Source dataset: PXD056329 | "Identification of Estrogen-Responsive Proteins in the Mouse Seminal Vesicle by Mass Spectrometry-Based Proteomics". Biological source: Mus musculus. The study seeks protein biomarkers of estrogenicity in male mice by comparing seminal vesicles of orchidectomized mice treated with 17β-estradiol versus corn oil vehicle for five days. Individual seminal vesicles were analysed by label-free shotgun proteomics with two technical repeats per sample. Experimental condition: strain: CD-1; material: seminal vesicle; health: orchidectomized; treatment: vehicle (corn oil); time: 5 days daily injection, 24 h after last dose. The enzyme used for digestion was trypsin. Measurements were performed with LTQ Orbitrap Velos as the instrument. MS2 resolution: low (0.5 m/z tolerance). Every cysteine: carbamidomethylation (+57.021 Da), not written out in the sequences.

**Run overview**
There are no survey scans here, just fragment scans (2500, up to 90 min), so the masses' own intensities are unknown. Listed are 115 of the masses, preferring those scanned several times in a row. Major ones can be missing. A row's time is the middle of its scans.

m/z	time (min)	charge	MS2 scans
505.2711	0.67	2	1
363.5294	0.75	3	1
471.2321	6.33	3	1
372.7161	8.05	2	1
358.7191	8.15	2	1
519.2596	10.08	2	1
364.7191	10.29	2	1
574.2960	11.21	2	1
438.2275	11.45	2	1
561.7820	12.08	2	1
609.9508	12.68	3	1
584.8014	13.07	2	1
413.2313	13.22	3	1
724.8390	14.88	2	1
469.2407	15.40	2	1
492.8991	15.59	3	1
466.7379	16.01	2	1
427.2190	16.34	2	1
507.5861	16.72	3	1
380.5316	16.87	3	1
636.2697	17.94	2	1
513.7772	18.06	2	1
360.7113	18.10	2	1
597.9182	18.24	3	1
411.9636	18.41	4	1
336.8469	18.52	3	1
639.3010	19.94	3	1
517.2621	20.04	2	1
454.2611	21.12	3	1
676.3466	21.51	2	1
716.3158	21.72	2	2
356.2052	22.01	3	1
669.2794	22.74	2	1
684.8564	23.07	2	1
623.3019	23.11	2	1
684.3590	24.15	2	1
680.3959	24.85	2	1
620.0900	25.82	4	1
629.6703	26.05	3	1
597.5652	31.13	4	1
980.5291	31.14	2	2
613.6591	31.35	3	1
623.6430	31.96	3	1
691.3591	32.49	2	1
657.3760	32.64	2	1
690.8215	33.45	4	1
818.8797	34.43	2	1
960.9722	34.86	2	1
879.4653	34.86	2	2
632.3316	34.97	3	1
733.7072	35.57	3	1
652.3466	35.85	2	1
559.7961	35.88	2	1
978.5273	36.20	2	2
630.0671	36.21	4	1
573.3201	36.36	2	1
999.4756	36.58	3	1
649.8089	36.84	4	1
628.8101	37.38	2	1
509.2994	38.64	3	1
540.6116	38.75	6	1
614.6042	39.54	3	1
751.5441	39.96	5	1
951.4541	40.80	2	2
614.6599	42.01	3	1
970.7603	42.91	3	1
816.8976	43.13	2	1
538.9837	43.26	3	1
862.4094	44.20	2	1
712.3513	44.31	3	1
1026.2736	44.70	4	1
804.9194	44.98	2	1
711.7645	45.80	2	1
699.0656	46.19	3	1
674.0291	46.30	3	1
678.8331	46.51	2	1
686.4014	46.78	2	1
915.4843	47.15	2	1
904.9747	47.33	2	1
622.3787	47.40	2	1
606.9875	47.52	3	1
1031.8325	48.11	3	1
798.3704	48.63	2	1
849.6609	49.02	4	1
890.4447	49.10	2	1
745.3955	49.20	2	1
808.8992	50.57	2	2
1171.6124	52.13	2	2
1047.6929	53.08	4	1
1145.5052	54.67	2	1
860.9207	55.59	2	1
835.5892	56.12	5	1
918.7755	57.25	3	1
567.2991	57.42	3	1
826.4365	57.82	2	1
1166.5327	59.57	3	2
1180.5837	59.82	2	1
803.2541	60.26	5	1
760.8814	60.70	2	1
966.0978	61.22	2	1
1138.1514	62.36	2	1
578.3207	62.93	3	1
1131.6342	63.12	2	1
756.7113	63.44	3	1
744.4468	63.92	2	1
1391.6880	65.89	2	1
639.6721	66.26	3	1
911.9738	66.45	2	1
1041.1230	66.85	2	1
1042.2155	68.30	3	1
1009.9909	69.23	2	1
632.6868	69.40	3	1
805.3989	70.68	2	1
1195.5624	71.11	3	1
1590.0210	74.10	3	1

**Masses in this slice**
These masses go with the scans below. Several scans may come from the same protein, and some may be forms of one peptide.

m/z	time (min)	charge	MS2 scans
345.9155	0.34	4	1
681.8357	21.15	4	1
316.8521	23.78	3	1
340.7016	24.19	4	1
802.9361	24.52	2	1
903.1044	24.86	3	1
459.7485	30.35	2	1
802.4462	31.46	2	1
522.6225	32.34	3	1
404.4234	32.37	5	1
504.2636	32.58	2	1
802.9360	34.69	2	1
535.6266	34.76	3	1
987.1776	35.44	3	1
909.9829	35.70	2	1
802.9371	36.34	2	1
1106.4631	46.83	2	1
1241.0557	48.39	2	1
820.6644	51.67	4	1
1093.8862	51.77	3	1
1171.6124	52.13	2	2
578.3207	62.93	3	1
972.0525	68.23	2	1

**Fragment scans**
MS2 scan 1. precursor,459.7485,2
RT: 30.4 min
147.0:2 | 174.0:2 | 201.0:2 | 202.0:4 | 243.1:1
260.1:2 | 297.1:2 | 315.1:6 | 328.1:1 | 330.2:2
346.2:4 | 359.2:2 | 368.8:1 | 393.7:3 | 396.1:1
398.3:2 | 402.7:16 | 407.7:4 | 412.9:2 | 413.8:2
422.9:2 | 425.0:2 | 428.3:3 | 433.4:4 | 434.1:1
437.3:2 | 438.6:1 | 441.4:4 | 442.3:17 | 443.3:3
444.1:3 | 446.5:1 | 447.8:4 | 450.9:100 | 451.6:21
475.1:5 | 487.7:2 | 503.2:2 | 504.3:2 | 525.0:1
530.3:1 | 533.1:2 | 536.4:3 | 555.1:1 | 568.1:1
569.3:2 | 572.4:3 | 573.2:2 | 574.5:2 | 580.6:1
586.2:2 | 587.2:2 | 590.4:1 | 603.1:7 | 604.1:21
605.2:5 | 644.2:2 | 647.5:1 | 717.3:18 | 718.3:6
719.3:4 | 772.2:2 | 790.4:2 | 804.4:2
Proposed peptide: NSLEEAKK
Confidence in the match: 99%
Protein: Clusterin (Clu, Q06890)
Peak identities: a2 at 174.0, b2 at 202.0, b3 at 315.1, y3 at 346.2, y6^2 at 359.2, y7^2 at 402.7, b4 at 444.1, precursor-H2O^2 at 450.9, precursor-NH3^2 at 451.6, y4 at 475.1, y5-H2O at 586.2, y5 at 604.1, y5 M+1 at 605.2, b6 at 644.2, y6 at 717.3, y6 M+1 at 718.3, b7 at 772.2, y7 at 804.4

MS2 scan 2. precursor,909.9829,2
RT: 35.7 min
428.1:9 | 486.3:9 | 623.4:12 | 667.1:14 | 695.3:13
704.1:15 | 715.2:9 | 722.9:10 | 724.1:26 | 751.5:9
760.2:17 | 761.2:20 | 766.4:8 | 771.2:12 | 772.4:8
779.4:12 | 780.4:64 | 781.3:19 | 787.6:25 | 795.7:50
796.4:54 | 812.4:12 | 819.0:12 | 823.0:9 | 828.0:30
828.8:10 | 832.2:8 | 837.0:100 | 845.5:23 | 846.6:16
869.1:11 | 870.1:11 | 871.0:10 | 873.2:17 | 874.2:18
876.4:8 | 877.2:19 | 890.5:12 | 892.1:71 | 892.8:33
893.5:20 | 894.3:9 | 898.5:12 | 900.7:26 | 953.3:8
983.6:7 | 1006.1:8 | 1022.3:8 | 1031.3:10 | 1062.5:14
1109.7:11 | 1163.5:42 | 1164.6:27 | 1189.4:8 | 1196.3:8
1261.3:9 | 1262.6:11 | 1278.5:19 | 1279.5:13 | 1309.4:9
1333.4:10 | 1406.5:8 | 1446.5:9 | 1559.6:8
Proposed peptide: LDALQDTGMNHHLLLK
Confidence in the match: 99%
Protein: Nucleobindin-2 (Nucb2, P81117)
Peak identities: y4 at 486.3, y5 at 623.4, b12^2 at 667.1, y13^2 or y6 at 760.2, b14^2 at 780.4, y14^2 at 796.4, b15^2 at 837.0, precursor-H2O^2 at 900.7, a10 at 1031.3, y9 at 1062.5, y10 at 1163.5, y10 M+1 at 1164.6, b11 at 1196.3, y11 at 1278.5, y11 M+1 at 1279.5, b12 at 1333.4, y12 at 1406.5, b13 at 1446.5, b14 at 1559.6

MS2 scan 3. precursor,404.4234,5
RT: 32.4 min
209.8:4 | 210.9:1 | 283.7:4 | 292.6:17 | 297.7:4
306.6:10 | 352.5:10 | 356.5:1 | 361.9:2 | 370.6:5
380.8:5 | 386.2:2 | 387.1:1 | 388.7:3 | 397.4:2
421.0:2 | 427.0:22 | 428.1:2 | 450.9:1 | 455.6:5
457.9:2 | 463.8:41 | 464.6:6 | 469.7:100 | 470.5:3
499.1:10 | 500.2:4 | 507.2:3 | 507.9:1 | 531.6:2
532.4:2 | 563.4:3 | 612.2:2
Proposed peptide: AKLDALQDTGMNHHLLLK
Confidence in the match: 99%
Protein: Nucleobindin-2 (Nucb2, P81117)
Peak identities: b6^2 at 306.6, y11^3 at 427.0, y12-H2O^3 at 463.8, y12^3 or b9-H2O^2 at 469.7, b5 at 499.1, b5 M+1 at 500.2, b6 at 612.2

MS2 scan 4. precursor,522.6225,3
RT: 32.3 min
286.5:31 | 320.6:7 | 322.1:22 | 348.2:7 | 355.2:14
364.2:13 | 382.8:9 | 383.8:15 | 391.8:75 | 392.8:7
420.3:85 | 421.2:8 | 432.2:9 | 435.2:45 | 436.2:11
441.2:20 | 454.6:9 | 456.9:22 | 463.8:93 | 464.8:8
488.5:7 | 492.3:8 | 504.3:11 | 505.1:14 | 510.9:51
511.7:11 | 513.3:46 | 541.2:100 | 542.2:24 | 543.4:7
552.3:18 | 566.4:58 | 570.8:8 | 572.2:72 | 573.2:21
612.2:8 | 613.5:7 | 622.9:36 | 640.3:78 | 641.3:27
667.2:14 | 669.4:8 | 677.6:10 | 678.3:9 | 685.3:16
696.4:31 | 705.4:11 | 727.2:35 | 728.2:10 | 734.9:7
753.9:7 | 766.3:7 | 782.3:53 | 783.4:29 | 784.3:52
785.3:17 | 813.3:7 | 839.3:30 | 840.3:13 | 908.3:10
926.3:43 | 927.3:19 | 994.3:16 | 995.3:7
Proposed peptide: REPSAVSGPLHLFR
Confidence in the match: 99%
Protein: N-acetylglucosamine-1-phosphotransferase subunit gamma (Gnptg, Q6S5C2)
Peak identities: b6^2 at 320.6, y2 at 322.1, b7-H2O^2 or a3 at 355.2, b7^2 at 364.2, b8-H2O^2 at 383.8, y6^2 at 391.8, y7^2 at 420.3, b9-H2O^2 at 432.2, y3 at 435.2, y3 M+1 at 436.2, b9^2 at 441.2, y8^2 at 463.8, y9-H2O^2 at 504.3, y9^2 at 513.3, b5 at 541.2, b5 M+1 at 542.2, b11^2 at 566.4, y4 at 572.2, y4 M+1 at 573.2, a6 at 612.2, b12^2 at 622.9, b6 at 640.3, b6 M+1 at 641.3, y5 at 685.3, b13^2 at 696.4, y13^2 at 705.4, b7 at 727.2, b7 M+1 at 728.2, b8-H2O at 766.3, y6 at 782.3, y6 M+1 at 783.4, b8 at 784.3, b8 M+1 at 785.3, y7 at 839.3, y7 M+1 at 840.3, y8 at 926.3, y8 M+1 at 927.3, b10 at 994.3, b10 M+1 at 995.3

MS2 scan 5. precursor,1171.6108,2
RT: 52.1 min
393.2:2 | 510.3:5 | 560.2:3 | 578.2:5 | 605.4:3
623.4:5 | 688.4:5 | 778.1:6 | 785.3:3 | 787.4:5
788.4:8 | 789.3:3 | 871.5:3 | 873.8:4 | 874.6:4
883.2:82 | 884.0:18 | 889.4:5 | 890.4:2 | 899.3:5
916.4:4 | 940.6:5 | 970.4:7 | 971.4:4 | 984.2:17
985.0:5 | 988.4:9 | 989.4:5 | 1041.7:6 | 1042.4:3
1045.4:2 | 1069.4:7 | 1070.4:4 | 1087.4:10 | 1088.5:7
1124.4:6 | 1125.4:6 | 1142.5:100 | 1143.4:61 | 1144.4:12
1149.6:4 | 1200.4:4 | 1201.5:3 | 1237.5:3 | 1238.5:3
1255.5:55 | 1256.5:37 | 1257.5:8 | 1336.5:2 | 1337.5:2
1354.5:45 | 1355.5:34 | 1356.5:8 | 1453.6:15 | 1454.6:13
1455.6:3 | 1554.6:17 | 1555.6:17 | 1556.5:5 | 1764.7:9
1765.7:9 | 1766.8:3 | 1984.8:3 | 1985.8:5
Proposed peptide: LFDSDPITVVLPEEVSKDNPK
Confidence in the match: 99%
Protein: Clusterin (Clu, Q06890)
Peak identities: b5-H2O at 560.2, b5 at 578.2, y6 at 688.4, y7 at 787.4, b7 at 788.4, b7 M+1 at 789.3, y16^2 at 883.2, b8 at 889.4, b8 M+1 at 890.4, y8-NH3 at 899.3, y8 at 916.4, y17^2 at 940.6, b9-H2O at 970.4, b9-H2O M+1 at 971.4, b9 at 988.4, b9 M+1 at 989.4, y9 at 1045.4, b10-H2O at 1069.4, b10-H2O M+1 at 1070.4, b10 at 1087.4, b10 M+1 at 1088.5, y10-H2O at 1124.4, y10-NH3 at 1125.4, y10 at 1142.5, y10 M+1 at 1143.4, b11 at 1200.4, b11 M+1 at 1201.5, y11-H2O at 1237.5, y11-NH3 at 1238.5, y11 at 1255.5, y11 M+1 at 1256.5, y12-H2O at 1336.5, y12-NH3 at 1337.5, y12 at 1354.5, y12 M+1 at 1355.5, y13 at 1453.6, y13 M+1 at 1454.6, y14 at 1554.6, y16 at 1764.7, y16 M+1 at 1765.7, b18 at 1984.8

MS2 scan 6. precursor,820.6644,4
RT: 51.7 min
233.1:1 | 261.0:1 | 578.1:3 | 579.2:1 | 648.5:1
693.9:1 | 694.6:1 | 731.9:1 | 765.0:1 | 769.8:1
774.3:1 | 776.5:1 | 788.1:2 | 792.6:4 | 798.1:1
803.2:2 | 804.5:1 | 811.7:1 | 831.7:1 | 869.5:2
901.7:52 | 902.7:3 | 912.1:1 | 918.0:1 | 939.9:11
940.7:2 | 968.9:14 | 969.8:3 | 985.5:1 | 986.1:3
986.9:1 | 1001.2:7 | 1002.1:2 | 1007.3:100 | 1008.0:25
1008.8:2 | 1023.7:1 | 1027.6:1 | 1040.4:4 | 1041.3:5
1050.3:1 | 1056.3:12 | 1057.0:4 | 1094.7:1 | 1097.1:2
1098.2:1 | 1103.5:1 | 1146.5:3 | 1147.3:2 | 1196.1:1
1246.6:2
Proposed peptide: LFDSDPITVVLPEEVSKDNPKFM[Oxidation]DTVAEK
Confidence in the match: 98%
Protein: Clusterin (Clu, Q06890)
Peak identities: b5 at 578.1, y24^3 at 901.7, y25^3 or b25-H2O^3 at 939.9, y26^3 at 968.9, y27^3 at 1007.3, y18^2 at 1040.4, y28^3 at 1056.3, y20^2 at 1146.5

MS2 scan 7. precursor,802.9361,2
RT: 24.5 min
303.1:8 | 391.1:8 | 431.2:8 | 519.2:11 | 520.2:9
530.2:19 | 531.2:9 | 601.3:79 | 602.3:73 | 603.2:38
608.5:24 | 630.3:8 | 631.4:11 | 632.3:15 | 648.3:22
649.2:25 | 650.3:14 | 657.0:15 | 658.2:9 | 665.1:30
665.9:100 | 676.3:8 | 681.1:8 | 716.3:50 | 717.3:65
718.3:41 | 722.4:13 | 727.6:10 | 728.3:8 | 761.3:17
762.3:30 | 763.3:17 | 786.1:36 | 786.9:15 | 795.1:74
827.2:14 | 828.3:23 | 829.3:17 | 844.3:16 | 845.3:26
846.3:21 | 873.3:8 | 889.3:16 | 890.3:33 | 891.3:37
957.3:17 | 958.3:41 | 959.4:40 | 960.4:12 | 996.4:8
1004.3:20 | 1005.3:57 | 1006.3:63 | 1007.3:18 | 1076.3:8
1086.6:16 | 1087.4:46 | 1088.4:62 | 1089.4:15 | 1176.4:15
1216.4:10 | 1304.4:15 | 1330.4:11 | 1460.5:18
Proposed peptide: YINKEIQN[Deamidated]AVQGVK
Confidence in the match: 95%
Protein: Clusterin (Clu, Q06890)
Peak identities: y3 at 303.1, b3 at 391.1, y4 at 431.2, b4 at 519.2, y5 at 530.2, y6 at 601.3, b5-H2O at 630.3, b5-NH3 at 631.4, b5 at 648.3, y12^2 at 665.1, y7 at 716.3, b6 at 761.3, y8 at 844.3, b7 at 889.3, y9 at 957.3, b8 at 1004.3, y10 at 1086.6

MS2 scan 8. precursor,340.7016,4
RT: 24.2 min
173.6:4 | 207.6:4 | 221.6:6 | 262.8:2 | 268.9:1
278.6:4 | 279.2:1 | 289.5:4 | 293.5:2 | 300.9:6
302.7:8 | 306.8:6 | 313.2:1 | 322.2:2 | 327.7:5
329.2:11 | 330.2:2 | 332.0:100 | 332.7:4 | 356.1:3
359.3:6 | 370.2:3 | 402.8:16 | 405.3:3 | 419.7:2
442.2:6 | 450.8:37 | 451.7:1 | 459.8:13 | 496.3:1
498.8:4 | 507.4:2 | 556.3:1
Proposed peptide: KSLLNSLEEAKK
Confidence in the match: 99%
Protein: Clusterin (Clu, Q06890)
Peak identities: b6^2 at 322.2, b3 at 329.2, y6^2 at 359.3, y7^2 at 402.8, b4 at 442.2, y8-H2O^2 at 450.8, y8^2 at 459.8

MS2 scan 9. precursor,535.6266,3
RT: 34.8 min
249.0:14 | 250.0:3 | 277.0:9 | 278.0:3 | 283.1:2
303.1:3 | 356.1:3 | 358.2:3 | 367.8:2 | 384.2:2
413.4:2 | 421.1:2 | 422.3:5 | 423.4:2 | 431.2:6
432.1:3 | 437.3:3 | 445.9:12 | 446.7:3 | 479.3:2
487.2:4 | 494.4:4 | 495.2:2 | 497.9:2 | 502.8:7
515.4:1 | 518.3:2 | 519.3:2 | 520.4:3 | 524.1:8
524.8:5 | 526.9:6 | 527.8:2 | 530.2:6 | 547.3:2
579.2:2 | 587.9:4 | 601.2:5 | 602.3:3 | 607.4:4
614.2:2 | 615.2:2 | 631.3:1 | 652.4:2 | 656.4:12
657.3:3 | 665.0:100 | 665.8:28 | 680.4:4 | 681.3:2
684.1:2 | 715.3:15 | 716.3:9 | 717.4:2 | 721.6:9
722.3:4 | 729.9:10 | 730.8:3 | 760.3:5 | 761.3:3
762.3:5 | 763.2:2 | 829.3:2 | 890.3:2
Same neutral mass as scan 7, in a different charge state, but 10 min later. A modification may sit on another residue here, which would move the fragments between the two sites. Shared peaks include that scan's y3, y4, y5, y6 and y12^2.
Proposed peptide: YIN[Deamidated]KEIQNAVQGVK
Confidence in the match: 90%
Other contenders: YINKEIQ[Deamidated]NAVQGVK (5%)
Protein: Clusterin (Clu, Q06890)
Peak identities (first sequence): a2 at 249.0, b2 at 277.0, y3 at 303.1, y7^2 at 358.2, y4 at 431.2, b7^2 at 445.9, y5 at 530.2, b10^2 at 587.9, y6 at 601.2, y6 M+1 at 602.3, y12^2 at 665.0, y7 at 715.3, y7 M+1 at 716.3, y13^2 at 721.6, b13^2 at 729.9, b6 at 762.3, b6 M+1 at 763.2, b7 at 890.3

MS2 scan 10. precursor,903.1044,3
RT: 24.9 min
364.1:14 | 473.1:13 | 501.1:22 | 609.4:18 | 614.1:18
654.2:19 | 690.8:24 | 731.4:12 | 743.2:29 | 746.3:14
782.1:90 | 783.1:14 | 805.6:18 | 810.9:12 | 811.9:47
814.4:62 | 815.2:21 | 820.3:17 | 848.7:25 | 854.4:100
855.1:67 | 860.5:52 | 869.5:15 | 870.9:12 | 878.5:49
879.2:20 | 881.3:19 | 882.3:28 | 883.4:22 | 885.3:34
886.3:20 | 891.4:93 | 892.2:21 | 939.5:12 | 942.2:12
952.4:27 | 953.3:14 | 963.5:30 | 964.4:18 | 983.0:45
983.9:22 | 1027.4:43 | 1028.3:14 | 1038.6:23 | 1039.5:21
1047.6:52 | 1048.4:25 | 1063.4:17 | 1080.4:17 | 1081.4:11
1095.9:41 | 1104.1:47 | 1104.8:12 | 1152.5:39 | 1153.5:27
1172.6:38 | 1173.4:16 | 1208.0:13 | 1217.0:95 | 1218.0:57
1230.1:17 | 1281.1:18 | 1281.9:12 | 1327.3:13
Proposed peptide: [Gln->pyro-Glu]-QHDHLEAQKQEYHQAVQHLEQK
Confidence in the match: 99%
Protein: Nucleobindin-2 (Nucb2, P81117)
Peak identities: b3 at 364.1, b4 at 501.1, b5 at 614.1, y5 at 654.2, y11^2 at 690.8, b6 at 743.2, y12-H2O^2 or b12^2 at 746.3, y6 at 782.1, y6 M+1 at 783.1, b20^3 at 811.9, b13^2 or b7 at 814.4, b21^3 at 854.4, b14-H2O^2 at 869.5, b14^2 at 878.5, y7 at 881.3, b8 at 942.2, y8 at 952.4, y8 M+1 at 953.3, b16^2 at 963.5, y16^2 at 983.0, b17^2 at 1027.4, y17^2 at 1047.6, y9-NH3 at 1063.4, y9 at 1080.4, y9 M+1 at 1081.4, b18^2 at 1095.9, y18^2 at 1104.1, b19^2 at 1152.5, y19^2 at 1172.6, b20-H2O^2 at 1208.0, b20^2 at 1217.0, y20^2 at 1230.1, b21^2 at 1281.1

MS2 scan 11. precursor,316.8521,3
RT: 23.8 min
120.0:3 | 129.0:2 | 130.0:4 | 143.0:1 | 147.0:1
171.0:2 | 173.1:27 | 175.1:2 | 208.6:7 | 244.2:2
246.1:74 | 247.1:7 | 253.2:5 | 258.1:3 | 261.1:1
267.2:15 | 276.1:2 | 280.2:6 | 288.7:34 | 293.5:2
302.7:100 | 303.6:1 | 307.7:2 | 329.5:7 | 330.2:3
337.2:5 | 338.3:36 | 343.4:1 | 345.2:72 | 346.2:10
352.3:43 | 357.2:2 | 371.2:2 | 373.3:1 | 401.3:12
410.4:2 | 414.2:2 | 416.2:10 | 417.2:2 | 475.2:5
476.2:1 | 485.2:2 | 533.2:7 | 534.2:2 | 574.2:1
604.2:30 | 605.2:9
Proposed peptide: AWFKAVAR
Confidence in the match: 90%
Other contenders: TKRM[Oxidation]AVAR (10%)
Protein: Uncharacterized protein (Mafg, Q8BXG2)
Peak identities (first sequence): imm F at 120.0, y3^2 at 173.1, y4^2 at 208.6, y2 at 246.1, b2 at 258.1, b4^2 at 267.2, b5^2 at 302.7, y3 at 345.2, b6^2 at 352.3, y4 at 416.2, y4 M+1 at 417.2, b4 at 533.2, b4 M+1 at 534.2, b5 at 604.2, b5 M+1 at 605.2

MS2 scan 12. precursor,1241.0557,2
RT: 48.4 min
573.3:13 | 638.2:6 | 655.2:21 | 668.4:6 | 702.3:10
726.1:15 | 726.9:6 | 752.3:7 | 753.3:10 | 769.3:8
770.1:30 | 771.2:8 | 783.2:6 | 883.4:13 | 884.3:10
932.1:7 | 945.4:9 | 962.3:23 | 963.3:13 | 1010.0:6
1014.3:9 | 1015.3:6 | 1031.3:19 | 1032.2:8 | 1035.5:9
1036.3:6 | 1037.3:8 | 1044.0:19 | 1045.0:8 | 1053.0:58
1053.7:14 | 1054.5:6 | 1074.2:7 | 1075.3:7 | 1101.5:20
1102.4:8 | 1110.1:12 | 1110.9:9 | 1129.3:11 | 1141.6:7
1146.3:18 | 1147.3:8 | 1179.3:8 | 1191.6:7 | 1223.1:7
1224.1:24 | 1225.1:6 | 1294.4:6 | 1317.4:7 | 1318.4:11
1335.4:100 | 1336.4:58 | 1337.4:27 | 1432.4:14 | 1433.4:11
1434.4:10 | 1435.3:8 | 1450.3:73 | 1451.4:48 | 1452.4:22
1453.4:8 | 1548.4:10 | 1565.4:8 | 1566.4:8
Proposed peptide: VYNPQNAEDDMIEMEEERLR
Confidence in the match: 99%
Protein: Nucleobindin-2 (Nucb2, P81117)
Peak identities: y4 at 573.3, y10^2 at 668.4, y5 at 702.3, b7-H2O at 769.3, b7-NH3 at 770.1, b7-NH3 M+1 at 771.2, y12^2 at 783.2, y14^2 at 883.4, y7-NH3 at 945.4, y7 at 962.3, y7 M+1 at 963.3, b9-NH3 at 1014.3, b9-NH3 M+1 at 1015.3, b9 at 1031.3, b9 M+1 at 1032.2, y17-H2O^2 at 1044.0, y17^2 at 1053.0, y18^2 at 1110.1, b10-NH3 at 1129.3, b10 at 1146.3, b10 M+1 at 1147.3, y19^2 at 1191.6, y10 at 1335.4, y10 M+1 at 1336.4, y11 at 1450.3, y11 M+1 at 1451.4

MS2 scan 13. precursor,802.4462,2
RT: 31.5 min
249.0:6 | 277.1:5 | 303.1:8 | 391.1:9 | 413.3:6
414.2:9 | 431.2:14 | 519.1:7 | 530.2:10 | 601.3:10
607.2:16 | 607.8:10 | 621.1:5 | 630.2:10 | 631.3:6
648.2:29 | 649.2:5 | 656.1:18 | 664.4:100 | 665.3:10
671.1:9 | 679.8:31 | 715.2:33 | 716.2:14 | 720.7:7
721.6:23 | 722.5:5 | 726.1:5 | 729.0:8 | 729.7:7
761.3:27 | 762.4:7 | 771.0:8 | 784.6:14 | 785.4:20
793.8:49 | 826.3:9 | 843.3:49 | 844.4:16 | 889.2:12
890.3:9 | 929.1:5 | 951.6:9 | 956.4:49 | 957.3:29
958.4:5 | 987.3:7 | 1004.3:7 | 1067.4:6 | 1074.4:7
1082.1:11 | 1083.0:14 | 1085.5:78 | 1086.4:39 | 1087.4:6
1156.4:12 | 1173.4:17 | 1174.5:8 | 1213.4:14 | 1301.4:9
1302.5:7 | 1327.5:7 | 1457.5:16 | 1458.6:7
Compared with scan 7, the neutral mass is about 0.98 Da lighter. Recurring here: that scan's b4, b5, b6, b7, y3, y4, y5 and y6.
Proposed peptide: YINKEIQNAVQGVK
Confidence in the match: 99%
Protein: Clusterin (Clu, Q06890)
Peak identities: a2 at 249.0, b2 at 277.1, y3 at 303.1, b3 at 391.1, y4 at 431.2, b4 at 519.1, y5 at 530.2, y6 at 601.3, y11^2 at 607.2, b5-H2O at 630.2, b5 at 648.2, b5 M+1 at 649.2, y12^2 at 664.4, b12^2 at 679.8, y7 at 715.2, y7 M+1 at 716.2, b6 at 761.3, b6 M+1 at 762.4, y8-NH3 at 826.3, y8 at 843.3, y8 M+1 at 844.4, b7 at 889.2, y9 at 956.4, y9 M+1 at 957.3, y10-H2O at 1067.4, b9 at 1074.4, y10 at 1085.5, y10 M+1 at 1086.4, b10-NH3 at 1156.4, b10 at 1173.4, b10 M+1 at 1174.5, y11 at 1213.4, b11 at 1301.4, b11 M+1 at 1302.5, y12 at 1327.5, b13 at 1457.5, b13 M+1 at 1458.6

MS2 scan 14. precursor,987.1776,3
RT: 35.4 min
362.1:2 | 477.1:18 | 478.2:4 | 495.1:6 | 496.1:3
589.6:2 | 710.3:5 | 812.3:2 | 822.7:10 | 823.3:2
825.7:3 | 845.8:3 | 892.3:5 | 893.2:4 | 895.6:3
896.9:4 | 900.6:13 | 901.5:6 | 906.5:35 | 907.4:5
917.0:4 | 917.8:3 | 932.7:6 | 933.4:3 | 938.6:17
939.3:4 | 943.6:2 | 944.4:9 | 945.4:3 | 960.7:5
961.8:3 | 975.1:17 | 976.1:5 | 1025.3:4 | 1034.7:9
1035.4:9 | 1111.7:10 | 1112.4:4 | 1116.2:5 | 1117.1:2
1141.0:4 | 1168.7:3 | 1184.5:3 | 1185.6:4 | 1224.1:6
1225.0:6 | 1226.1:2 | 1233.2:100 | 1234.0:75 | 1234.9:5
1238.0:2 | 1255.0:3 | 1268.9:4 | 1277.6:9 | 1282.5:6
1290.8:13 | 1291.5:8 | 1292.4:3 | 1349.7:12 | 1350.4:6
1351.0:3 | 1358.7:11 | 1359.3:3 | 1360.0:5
Proposed peptide: ELHDPHYFSPIGFPHKRPHFLYPK
Confidence in the match: 99%
Protein: Clusterin (Clu, Q06890)
Peak identities: b4-H2O at 477.1, b4-H2O M+1 at 478.2, b4 at 495.1, y13^2 at 812.3, y20^3 at 822.7, b7 at 892.3, b22^3 or y22^3 at 906.5, y23^3 at 944.4, y17^2 at 1034.7, y18^2 at 1116.2, y9 at 1185.6, y20^2 at 1233.2, b21^2 at 1277.6, y21^2 at 1290.8, b22-H2O^2 at 1349.7, b22^2 at 1358.7

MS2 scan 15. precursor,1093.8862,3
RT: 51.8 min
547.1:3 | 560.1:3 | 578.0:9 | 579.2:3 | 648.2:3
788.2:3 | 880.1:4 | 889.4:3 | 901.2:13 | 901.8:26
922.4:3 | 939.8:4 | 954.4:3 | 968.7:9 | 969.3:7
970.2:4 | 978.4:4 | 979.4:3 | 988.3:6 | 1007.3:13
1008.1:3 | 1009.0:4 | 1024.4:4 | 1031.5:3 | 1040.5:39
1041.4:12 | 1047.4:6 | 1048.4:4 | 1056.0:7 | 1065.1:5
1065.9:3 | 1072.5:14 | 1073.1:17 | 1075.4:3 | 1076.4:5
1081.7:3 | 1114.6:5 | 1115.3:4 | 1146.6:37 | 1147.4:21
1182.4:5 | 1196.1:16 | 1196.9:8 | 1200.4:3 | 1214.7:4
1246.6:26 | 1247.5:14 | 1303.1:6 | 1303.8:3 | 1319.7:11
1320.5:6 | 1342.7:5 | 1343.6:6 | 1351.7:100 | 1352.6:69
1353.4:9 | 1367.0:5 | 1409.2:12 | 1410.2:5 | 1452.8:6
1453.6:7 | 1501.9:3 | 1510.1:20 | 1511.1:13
The same neutral mass as scan 6, at another charge and at about the same time. Shared peaks include scan 6's b5, y18^2, y20^2, y24^3 and y27^3.
Proposed peptide: LFDSDPITVVLPEEVSKDNPKFM[Oxidation]DTVAEK
Confidence in the match: 90%
Protein: Clusterin (Clu, Q06890)
Peak identities: b5 at 578.0, b5 M+1 at 579.2, b8 at 889.4, y24^3 at 901.8, y27^3 at 1007.3, y18^2 at 1040.5, y20^2 at 1146.6, y21^2 at 1196.1, y22^2 at 1246.6, y23^2 at 1303.1, y24^2 at 1351.7, y26^2 at 1452.8, y27^2 at 1510.1

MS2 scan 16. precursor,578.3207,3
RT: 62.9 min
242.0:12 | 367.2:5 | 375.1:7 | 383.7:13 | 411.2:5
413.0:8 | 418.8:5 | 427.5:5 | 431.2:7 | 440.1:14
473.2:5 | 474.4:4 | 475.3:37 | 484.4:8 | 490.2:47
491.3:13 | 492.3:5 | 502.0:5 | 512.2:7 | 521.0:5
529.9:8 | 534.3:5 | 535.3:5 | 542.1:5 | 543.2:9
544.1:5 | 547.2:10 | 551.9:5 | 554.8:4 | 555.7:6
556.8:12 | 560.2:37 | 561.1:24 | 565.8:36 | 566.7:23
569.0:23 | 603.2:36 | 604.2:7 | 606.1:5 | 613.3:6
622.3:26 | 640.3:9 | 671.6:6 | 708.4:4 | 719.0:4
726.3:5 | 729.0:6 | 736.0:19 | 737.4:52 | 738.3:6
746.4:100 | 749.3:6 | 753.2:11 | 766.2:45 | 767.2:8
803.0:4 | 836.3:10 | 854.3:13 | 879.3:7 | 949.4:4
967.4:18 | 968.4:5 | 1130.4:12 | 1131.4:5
Proposed peptide: AGLPTSLLTLYLDNNK
Confidence in the match: 99%
Protein: Lumican (Lum, P51885)
Peak identities: b3 at 242.0, y3 at 375.1, y6^2 at 383.7, b5 at 440.1, y4-NH3 at 473.2, b10-H2O^2 at 475.3, b10^2 at 484.4, y4 at 490.2, y4 M+1 at 491.3, y9^2 at 547.2, b11-H2O^2 at 556.8, b11^2 at 565.8, y5 at 603.2, y5 M+1 at 604.2, b12-H2O^2 at 613.3, b12^2 at 622.3, b7 at 640.3, y13^2 at 746.4, y6-NH3 at 749.3, b8 at 753.2, y6 at 766.2, y6 M+1 at 767.2, y14^2 at 803.0, b9-H2O at 836.3, b9 at 854.3, y7 at 879.3, b10 at 967.4, b10 M+1 at 968.4, b11 at 1130.4, b11 M+1 at 1131.4

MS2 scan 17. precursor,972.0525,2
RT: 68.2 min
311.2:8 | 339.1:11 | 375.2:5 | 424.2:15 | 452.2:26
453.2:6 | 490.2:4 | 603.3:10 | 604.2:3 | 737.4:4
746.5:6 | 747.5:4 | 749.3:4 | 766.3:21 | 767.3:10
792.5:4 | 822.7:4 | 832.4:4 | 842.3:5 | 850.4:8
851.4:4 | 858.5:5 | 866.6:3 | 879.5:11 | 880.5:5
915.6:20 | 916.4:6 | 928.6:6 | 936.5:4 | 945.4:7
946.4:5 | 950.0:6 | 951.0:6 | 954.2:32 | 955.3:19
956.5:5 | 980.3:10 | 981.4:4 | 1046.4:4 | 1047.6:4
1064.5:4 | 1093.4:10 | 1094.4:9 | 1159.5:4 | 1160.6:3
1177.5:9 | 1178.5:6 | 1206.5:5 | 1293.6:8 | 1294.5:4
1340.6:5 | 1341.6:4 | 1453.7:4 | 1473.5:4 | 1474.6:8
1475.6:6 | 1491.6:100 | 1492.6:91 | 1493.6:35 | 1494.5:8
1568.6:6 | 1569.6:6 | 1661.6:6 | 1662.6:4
Against scan 16, the neutral mass is about 210.15 Da heavier. Shared peaks include that scan's y3, y4, y5, y6, y7 and y13^2. Shifted by that mass: that scan's b3 to 452.2 (b5 here), b7 to 850.4 (b9 here), b9 to 1064.5 (b11 here), b10 to 1177.5 (b12 here), b11 to 1340.6 (b13 here).
Proposed peptide: LPAGLPTSLLTLYLDNNK
Confidence in the match: 90%
Protein: Lumican (Lum, P51885)
Peak identities: a4 at 311.2, b4 at 339.1, y3 at 375.2, a5 at 424.2, b5 at 452.2, b5 M+1 at 453.2, y4 at 490.2, y5 at 603.3, y5 M+1 at 604.2, b8 at 737.4, y13^2 at 746.5, y6-NH3 at 749.3, y6 at 766.3, y6 M+1 at 767.3, b9-H2O at 832.4, b9 at 850.4, b9 M+1 at 851.4, y7 at 879.5, y7 M+1 at 880.5, y17^2 at 915.6, b10-H2O at 945.4, b10-H2O M+1 at 946.4, y8 at 980.3, y8 M+1 at 981.4, b11-H2O at 1046.4, b11 at 1064.5, y9 at 1093.4, b12-H2O at 1159.5, b12-H2O M+1 at 1160.6, b12 at 1177.5, b12 M+1 at 1178.5, y10 at 1206.5, y11 at 1293.6, y11 M+1 at 1294.5, b13 at 1340.6, b13 M+1 at 1341.6, b14 at 1453.7, y13-H2O at 1473.5, y13-NH3 at 1474.6, y13-NH3 M+1 at 1475.6, y13 at 1491.6, y13 M+1 at 1492.6, b15 at 1568.6, b15 M+1 at 1569.6

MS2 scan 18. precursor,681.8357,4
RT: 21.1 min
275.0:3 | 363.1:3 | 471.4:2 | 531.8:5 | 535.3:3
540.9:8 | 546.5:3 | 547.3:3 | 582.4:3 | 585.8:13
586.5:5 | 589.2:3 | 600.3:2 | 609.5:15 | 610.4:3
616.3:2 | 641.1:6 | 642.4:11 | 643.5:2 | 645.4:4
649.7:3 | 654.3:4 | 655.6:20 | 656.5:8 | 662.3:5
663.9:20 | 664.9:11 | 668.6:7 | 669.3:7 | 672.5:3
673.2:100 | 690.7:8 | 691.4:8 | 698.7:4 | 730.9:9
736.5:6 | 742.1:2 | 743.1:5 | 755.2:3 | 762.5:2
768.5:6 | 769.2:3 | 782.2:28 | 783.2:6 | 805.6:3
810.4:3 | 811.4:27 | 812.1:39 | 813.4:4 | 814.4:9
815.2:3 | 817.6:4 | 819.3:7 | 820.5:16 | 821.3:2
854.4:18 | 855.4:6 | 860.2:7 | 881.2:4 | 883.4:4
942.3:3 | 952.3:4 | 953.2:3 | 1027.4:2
Proposed peptide: QHDHLEAQKQEYHQAVQHLEQK
Confidence in the match: 99%
Protein: Nucleobindin-2 (Nucb2, P81117)
Peak identities: y9^2 or y13-H2O^3 at 540.9, y10^2 or b15-H2O^3 at 609.5, y5 at 654.3, b11-H2O^2 at 663.9, b11^2 at 673.2, y19^3 or y6 at 782.2, y20^3 at 820.5, y14^2 at 883.4

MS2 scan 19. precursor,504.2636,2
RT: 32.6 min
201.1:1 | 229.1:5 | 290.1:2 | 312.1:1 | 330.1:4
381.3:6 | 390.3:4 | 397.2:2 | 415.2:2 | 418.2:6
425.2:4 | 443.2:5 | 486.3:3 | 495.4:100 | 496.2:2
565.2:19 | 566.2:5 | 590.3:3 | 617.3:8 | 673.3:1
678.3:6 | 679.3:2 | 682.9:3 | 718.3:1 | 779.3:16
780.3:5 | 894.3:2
Proposed peptide: IDTLFQDR
Confidence in the match: 99%
Protein: Clusterin (Clu, Q06890)
Peak identities: a2 at 201.1, b2 at 229.1, y2 at 290.1, b3-H2O at 312.1, b3 at 330.1, y6-H2O^2 at 381.3, y6^2 at 390.3, y3 at 418.2, b4-H2O at 425.2, b4 at 443.2, precursor-H2O^2 at 495.4, y4 at 565.2, y4 M+1 at 566.2, b5 at 590.3, y5 at 678.3, y5 M+1 at 679.3, b6 at 718.3, y6 at 779.3, y6 M+1 at 780.3, y7 at 894.3

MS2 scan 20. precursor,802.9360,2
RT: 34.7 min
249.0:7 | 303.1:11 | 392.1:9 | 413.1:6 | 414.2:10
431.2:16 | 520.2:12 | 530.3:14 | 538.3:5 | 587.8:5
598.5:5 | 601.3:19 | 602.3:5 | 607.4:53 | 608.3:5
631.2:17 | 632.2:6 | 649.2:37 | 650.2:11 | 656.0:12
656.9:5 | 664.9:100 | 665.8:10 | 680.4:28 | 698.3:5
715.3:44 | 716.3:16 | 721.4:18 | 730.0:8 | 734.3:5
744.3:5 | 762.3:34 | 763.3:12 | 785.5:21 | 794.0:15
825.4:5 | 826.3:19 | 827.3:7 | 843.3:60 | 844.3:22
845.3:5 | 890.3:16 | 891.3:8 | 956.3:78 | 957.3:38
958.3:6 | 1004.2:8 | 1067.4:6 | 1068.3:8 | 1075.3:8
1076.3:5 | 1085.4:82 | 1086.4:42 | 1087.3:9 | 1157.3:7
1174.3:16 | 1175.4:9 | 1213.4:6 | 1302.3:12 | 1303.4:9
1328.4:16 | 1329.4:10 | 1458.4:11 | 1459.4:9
The same precursor as scan 7, but 10 min later. A modification may sit on another residue here, which would move the fragments between the two sites. The peaks in common include scan 7's b8, y3, y4, y5, y6 and y12^2.
Proposed peptide: YIN[Deamidated]KEIQNAVQGVK
Confidence in the match: 99%
Protein: Clusterin (Clu, Q06890)
Peak identities: a2 at 249.0, y3 at 303.1, b3 at 392.1, y4-H2O at 413.1, y4-NH3 at 414.2, y4 at 431.2, b4 at 520.2, y5 at 530.3, b9^2 at 538.3, b10^2 at 587.8, y6 at 601.3, y6 M+1 at 602.3, y11^2 at 607.4, b5-H2O at 631.2, b5 at 649.2, b5 M+1 at 650.2, y12^2 at 664.9, b12^2 at 680.4, y7-NH3 at 698.3, y7 at 715.3, y7 M+1 at 716.3, y13^2 at 721.4, a6 at 734.3, b6-H2O at 744.3, b6 at 762.3, b6 M+1 at 763.3, precursor-H2O^2 at 794.0, y8-H2O at 825.4, y8-NH3 at 826.3, y8-NH3 M+1 at 827.3, y8 at 843.3, y8 M+1 at 844.3, b7 at 890.3, b7 M+1 at 891.3, y9 at 956.3, y9 M+1 at 957.3, b8 at 1004.2, y10-H2O at 1067.4, b9 at 1075.3, b9 M+1 at 1076.3, y10 at 1085.4, y10 M+1 at 1086.4, b10-NH3 at 1157.3, b10 at 1174.3, b10 M+1 at 1175.4

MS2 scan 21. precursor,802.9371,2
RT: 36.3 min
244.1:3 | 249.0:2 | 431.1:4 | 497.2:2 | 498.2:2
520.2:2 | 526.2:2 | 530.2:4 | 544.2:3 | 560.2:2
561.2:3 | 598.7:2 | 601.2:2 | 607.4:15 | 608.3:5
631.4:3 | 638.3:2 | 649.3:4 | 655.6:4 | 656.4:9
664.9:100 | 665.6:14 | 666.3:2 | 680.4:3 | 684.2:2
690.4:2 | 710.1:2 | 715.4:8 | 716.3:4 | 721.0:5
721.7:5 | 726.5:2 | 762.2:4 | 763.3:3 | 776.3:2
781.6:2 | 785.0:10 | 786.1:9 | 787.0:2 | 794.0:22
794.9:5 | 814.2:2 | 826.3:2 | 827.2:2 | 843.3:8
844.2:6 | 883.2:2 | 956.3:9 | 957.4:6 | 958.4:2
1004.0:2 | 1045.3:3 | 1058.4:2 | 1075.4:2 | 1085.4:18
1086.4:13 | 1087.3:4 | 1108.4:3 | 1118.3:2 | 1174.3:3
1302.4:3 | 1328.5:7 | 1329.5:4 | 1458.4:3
The same neutral mass as scan 9, in a different charge state, but 2 min later. The peaks in common include that scan's b6, y4, y5, y6, y7 and y12^2.
Proposed peptide: YIN[Deamidated]KEIQNAVQGVK
Confidence in the match: 98%
Protein: Clusterin (Clu, Q06890)
Peak identities: a2 at 249.0, y4 at 431.1, b4 at 520.2, y5 at 530.2, y6 at 601.2, y11^2 at 607.4, b5 at 649.3, y12^2 at 664.9, y7 at 715.4, y7 M+1 at 716.3, b6 at 762.2, precursor-H2O^2 at 794.0, y8 at 843.3, y9 at 956.3, y9 M+1 at 957.4, b9-NH3 at 1058.4, b9 at 1075.4, y10 at 1085.4, y10 M+1 at 1086.4, b10 at 1174.3, b11 at 1302.4, y12 at 1328.5, y12 M+1 at 1329.5, b13 at 1458.4

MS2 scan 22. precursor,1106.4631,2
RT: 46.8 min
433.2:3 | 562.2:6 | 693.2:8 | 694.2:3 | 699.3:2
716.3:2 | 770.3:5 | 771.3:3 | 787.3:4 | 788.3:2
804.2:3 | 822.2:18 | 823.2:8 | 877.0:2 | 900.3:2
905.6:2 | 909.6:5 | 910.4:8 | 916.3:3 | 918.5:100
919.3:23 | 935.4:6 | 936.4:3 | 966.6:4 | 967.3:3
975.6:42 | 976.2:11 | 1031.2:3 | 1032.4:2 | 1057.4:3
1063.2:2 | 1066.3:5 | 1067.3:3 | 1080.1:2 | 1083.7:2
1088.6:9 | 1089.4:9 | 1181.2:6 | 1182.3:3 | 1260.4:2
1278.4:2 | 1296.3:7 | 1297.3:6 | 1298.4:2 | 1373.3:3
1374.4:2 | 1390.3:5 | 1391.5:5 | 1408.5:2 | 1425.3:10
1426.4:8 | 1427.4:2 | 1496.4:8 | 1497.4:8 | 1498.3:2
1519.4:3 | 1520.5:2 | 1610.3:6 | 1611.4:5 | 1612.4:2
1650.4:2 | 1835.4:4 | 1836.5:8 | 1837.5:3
Compared with scan 12, the neutral mass is about 269.19 Da lighter. Shared peaks include that scan's b9. Moved by the same mass, divided by the ion's charge: that scan's y5 to 433.2 (y3 here), y7 to 693.2 (y5 here), y10 to 1066.3 (y8 here), y11 to 1181.2 (y9 here), y17^2 to 918.5 (y15^2 here).
Proposed peptide: VYNPQNAEDDMIEMEEER
Confidence in the match: 99%
Protein: Nucleobindin-2 (Nucb2, P81117)
Peak identities: y3 at 433.2, y4 at 562.2, y5 at 693.2, y5 M+1 at 694.2, b6-NH3 at 699.3, b6 at 716.3, b7-NH3 at 770.3, b7-NH3 M+1 at 771.3, b7 at 787.3, b7 M+1 at 788.3, y6-H2O at 804.2, y6 at 822.2, y6 M+1 at 823.2, b8 at 916.3, y15^2 at 918.5, y7 at 935.4, y7 M+1 at 936.4, y16^2 at 975.6, b9 at 1031.2, b9 M+1 at 1032.4, y8 at 1066.3, y8 M+1 at 1067.3, y9 at 1181.2, y9 M+1 at 1182.3, b11-NH3 at 1260.4, y10-H2O at 1278.4, y10 at 1296.3, y10 M+1 at 1297.3, b12-NH3 at 1373.3, b12-NH3 M+1 at 1374.4, b12 at 1390.3, b12 M+1 at 1391.5, y11 at 1425.3, y11 M+1 at 1426.4, y12 at 1496.4, y12 M+1 at 1497.4, b13 at 1519.4, b13 M+1 at 1520.5, y13 at 1610.3, y13 M+1 at 1611.4, b14 at 1650.4

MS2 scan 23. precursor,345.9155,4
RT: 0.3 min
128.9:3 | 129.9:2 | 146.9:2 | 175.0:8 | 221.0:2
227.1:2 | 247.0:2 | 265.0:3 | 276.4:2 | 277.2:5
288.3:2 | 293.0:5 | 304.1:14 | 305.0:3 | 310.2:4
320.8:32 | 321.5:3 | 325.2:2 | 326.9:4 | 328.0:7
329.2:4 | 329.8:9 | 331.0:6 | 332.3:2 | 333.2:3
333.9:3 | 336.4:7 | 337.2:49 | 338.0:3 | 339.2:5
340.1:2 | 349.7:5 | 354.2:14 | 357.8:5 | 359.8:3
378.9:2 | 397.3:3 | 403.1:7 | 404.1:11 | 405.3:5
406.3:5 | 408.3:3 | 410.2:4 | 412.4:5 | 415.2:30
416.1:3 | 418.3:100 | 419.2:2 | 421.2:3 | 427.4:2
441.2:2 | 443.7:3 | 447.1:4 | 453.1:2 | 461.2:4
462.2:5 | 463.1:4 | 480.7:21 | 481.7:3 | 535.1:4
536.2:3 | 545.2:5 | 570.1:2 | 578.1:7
Proposed peptide: KYEMMKEHER
Confidence in the match: 99%
Protein: Nucleobindin-2 (Nucb2, P81117)
Peak identities: y1 at 175.0, y2 at 304.1, y7^3 at 320.8, b3-NH3 at 404.1, y6^2 at 415.2, y9^3 at 418.3, b3 at 421.2, y7^2 at 480.7

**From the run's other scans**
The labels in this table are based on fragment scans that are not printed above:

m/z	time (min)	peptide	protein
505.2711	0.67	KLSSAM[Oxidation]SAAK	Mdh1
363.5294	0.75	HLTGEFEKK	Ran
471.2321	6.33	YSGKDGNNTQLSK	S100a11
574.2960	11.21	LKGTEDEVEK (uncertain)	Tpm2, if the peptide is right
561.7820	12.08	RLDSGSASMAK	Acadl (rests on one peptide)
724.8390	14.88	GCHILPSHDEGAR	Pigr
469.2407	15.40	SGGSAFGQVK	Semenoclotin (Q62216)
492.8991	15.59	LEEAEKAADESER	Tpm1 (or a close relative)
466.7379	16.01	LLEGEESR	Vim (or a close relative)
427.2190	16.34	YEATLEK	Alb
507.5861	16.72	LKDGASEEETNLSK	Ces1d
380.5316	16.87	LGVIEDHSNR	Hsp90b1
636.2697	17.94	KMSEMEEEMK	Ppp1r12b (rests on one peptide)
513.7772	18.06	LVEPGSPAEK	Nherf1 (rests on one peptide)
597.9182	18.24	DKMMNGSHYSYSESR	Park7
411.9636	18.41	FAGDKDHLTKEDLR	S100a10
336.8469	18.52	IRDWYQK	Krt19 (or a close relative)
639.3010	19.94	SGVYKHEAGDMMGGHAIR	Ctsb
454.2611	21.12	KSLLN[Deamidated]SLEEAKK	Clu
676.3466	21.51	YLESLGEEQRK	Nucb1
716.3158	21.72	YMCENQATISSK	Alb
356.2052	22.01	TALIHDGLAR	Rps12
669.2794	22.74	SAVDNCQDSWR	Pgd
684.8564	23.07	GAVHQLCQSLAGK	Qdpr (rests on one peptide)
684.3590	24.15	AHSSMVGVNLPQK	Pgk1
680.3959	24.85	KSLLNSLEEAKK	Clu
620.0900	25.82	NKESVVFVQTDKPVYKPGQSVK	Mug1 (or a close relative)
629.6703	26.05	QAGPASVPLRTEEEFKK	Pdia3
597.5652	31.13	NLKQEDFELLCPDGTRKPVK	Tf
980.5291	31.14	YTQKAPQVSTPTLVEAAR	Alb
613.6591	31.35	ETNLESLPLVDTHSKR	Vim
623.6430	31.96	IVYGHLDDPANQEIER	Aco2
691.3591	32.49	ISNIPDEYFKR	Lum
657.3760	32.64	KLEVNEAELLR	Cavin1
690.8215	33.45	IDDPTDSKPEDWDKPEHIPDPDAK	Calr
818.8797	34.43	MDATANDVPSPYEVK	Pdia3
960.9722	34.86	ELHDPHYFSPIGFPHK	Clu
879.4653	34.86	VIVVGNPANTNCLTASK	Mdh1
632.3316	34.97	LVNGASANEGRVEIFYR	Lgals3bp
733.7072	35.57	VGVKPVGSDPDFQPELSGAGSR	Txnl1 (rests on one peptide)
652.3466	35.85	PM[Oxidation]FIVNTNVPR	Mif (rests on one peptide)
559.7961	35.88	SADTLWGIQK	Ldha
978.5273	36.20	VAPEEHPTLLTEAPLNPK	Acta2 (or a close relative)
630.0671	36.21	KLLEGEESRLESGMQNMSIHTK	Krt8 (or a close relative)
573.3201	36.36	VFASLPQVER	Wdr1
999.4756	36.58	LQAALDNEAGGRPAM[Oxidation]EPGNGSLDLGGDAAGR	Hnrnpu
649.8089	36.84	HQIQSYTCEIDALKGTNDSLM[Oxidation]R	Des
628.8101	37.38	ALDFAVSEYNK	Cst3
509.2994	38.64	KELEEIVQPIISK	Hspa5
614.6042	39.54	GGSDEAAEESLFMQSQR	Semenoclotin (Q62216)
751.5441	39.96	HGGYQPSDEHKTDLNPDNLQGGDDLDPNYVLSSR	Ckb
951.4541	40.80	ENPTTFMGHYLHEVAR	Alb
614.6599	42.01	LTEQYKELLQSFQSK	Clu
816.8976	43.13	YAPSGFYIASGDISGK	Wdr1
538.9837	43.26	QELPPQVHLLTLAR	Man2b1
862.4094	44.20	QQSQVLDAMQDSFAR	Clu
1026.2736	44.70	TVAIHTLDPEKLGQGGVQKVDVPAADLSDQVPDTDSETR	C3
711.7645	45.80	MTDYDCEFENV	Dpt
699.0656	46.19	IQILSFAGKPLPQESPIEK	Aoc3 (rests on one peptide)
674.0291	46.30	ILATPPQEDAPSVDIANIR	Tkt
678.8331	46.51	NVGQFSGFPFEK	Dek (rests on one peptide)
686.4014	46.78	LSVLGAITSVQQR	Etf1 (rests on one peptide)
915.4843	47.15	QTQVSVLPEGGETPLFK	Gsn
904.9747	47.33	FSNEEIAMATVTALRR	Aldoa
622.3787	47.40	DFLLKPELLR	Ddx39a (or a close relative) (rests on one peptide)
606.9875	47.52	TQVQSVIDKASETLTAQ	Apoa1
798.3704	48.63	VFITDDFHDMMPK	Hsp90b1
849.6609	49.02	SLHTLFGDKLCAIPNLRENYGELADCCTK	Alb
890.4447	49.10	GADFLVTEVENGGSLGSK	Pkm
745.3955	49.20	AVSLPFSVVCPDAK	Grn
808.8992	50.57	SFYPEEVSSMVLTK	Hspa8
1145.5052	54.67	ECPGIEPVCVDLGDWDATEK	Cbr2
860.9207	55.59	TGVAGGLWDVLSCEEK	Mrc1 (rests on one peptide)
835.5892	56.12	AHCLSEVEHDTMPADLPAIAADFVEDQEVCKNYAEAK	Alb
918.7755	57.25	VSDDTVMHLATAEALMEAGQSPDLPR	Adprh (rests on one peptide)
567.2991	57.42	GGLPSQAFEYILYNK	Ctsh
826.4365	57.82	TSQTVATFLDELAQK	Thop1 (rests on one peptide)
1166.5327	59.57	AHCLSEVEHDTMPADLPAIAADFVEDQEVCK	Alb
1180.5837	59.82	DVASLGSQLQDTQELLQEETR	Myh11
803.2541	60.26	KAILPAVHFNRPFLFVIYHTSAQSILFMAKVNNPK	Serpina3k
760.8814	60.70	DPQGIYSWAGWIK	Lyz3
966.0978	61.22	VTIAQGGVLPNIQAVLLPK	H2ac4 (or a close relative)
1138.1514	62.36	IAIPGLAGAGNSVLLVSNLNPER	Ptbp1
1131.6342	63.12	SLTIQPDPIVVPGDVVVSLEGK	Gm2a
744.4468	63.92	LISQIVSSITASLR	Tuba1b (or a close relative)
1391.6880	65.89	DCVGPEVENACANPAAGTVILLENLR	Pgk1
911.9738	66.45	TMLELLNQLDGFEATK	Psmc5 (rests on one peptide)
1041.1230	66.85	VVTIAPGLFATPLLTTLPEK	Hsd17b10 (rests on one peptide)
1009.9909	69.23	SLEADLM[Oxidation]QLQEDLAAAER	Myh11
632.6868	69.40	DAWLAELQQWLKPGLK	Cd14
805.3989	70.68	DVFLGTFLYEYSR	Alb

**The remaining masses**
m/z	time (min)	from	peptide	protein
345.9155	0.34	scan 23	KYEMMKEHER	Nucb2
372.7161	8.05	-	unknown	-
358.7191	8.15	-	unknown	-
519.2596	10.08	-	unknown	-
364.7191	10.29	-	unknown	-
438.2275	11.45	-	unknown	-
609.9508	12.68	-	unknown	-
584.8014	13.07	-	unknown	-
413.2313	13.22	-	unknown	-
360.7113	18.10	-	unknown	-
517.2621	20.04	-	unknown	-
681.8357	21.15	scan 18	QHDHLEAQKQEYHQAVQHLEQK	Nucb2
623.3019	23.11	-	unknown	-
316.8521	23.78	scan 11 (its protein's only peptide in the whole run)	AWFKAVAR	Mafg (rests on one peptide)
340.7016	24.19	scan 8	KSLLNSLEEAKK	Clu
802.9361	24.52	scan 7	YINKEIQN[Deamidated]AVQGVK	Clu
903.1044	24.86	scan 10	[Gln->pyro-Glu]-QHDHLEAQKQEYHQAVQHLEQK	Nucb2
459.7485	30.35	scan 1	NSLEEAKK	Clu
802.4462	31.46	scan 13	YINKEIQNAVQGVK	Clu
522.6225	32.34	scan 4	REPSAVSGPLHLFR	Gnptg
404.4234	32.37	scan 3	AKLDALQDTGMNHHLLLK	Nucb2
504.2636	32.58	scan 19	IDTLFQDR	Clu
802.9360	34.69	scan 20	YIN[Deamidated]KEIQNAVQGVK	Clu
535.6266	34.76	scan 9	YIN[Deamidated]KEIQNAVQGVK (site uncertain)	Clu
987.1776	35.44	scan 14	ELHDPHYFSPIGFPHKRPHFLYPK	Clu
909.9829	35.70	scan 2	LDALQDTGMNHHLLLK	Nucb2
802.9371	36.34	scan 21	YIN[Deamidated]KEIQNAVQGVK	Clu
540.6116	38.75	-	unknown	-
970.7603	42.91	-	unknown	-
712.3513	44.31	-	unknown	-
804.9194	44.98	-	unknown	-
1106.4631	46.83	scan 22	VYNPQNAEDDMIEMEEER	Nucb2
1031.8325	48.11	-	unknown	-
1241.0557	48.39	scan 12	VYNPQNAEDDMIEMEEERLR	Nucb2
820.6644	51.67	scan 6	LFDSDPITVVLPEEVSKDNPKFM[Oxidation]DTVAEK	Clu
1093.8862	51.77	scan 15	LFDSDPITVVLPEEVSKDNPKFM[Oxidation]DTVAEK	Clu
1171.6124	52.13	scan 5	LFDSDPITVVLPEEVSKDNPK	Clu
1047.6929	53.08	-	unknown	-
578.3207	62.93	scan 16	AGLPTSLLTLYLDNNK	Lum
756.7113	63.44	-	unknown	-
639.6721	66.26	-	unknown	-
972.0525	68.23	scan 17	LPAGLPTSLLTLYLDNNK	Lum
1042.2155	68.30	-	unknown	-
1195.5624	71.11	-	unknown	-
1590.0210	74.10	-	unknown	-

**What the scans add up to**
- Scans 1, 5, 6, 7, 8, 9, 13, 14, 15, 19, 20 and 21: 7 peptides of Clusterin (Clu, Q06890). These scans cover residues 40-53, 67-78, 186-193, 198-221 and 408-436 of its 448 residues.
- Scans 2, 3, 10, 12, 18, 22 and 23: 6 peptides of Nucleobindin-2 (Nucb2, P81117). These scans cover residues 120-137, 179-188, 277-296 and 378-399 of its 420 residues.
- Scans 16 and 17: 2 peptides of Lumican (Lum, P51885). These scans cover residues 199-216 of its 338 residues.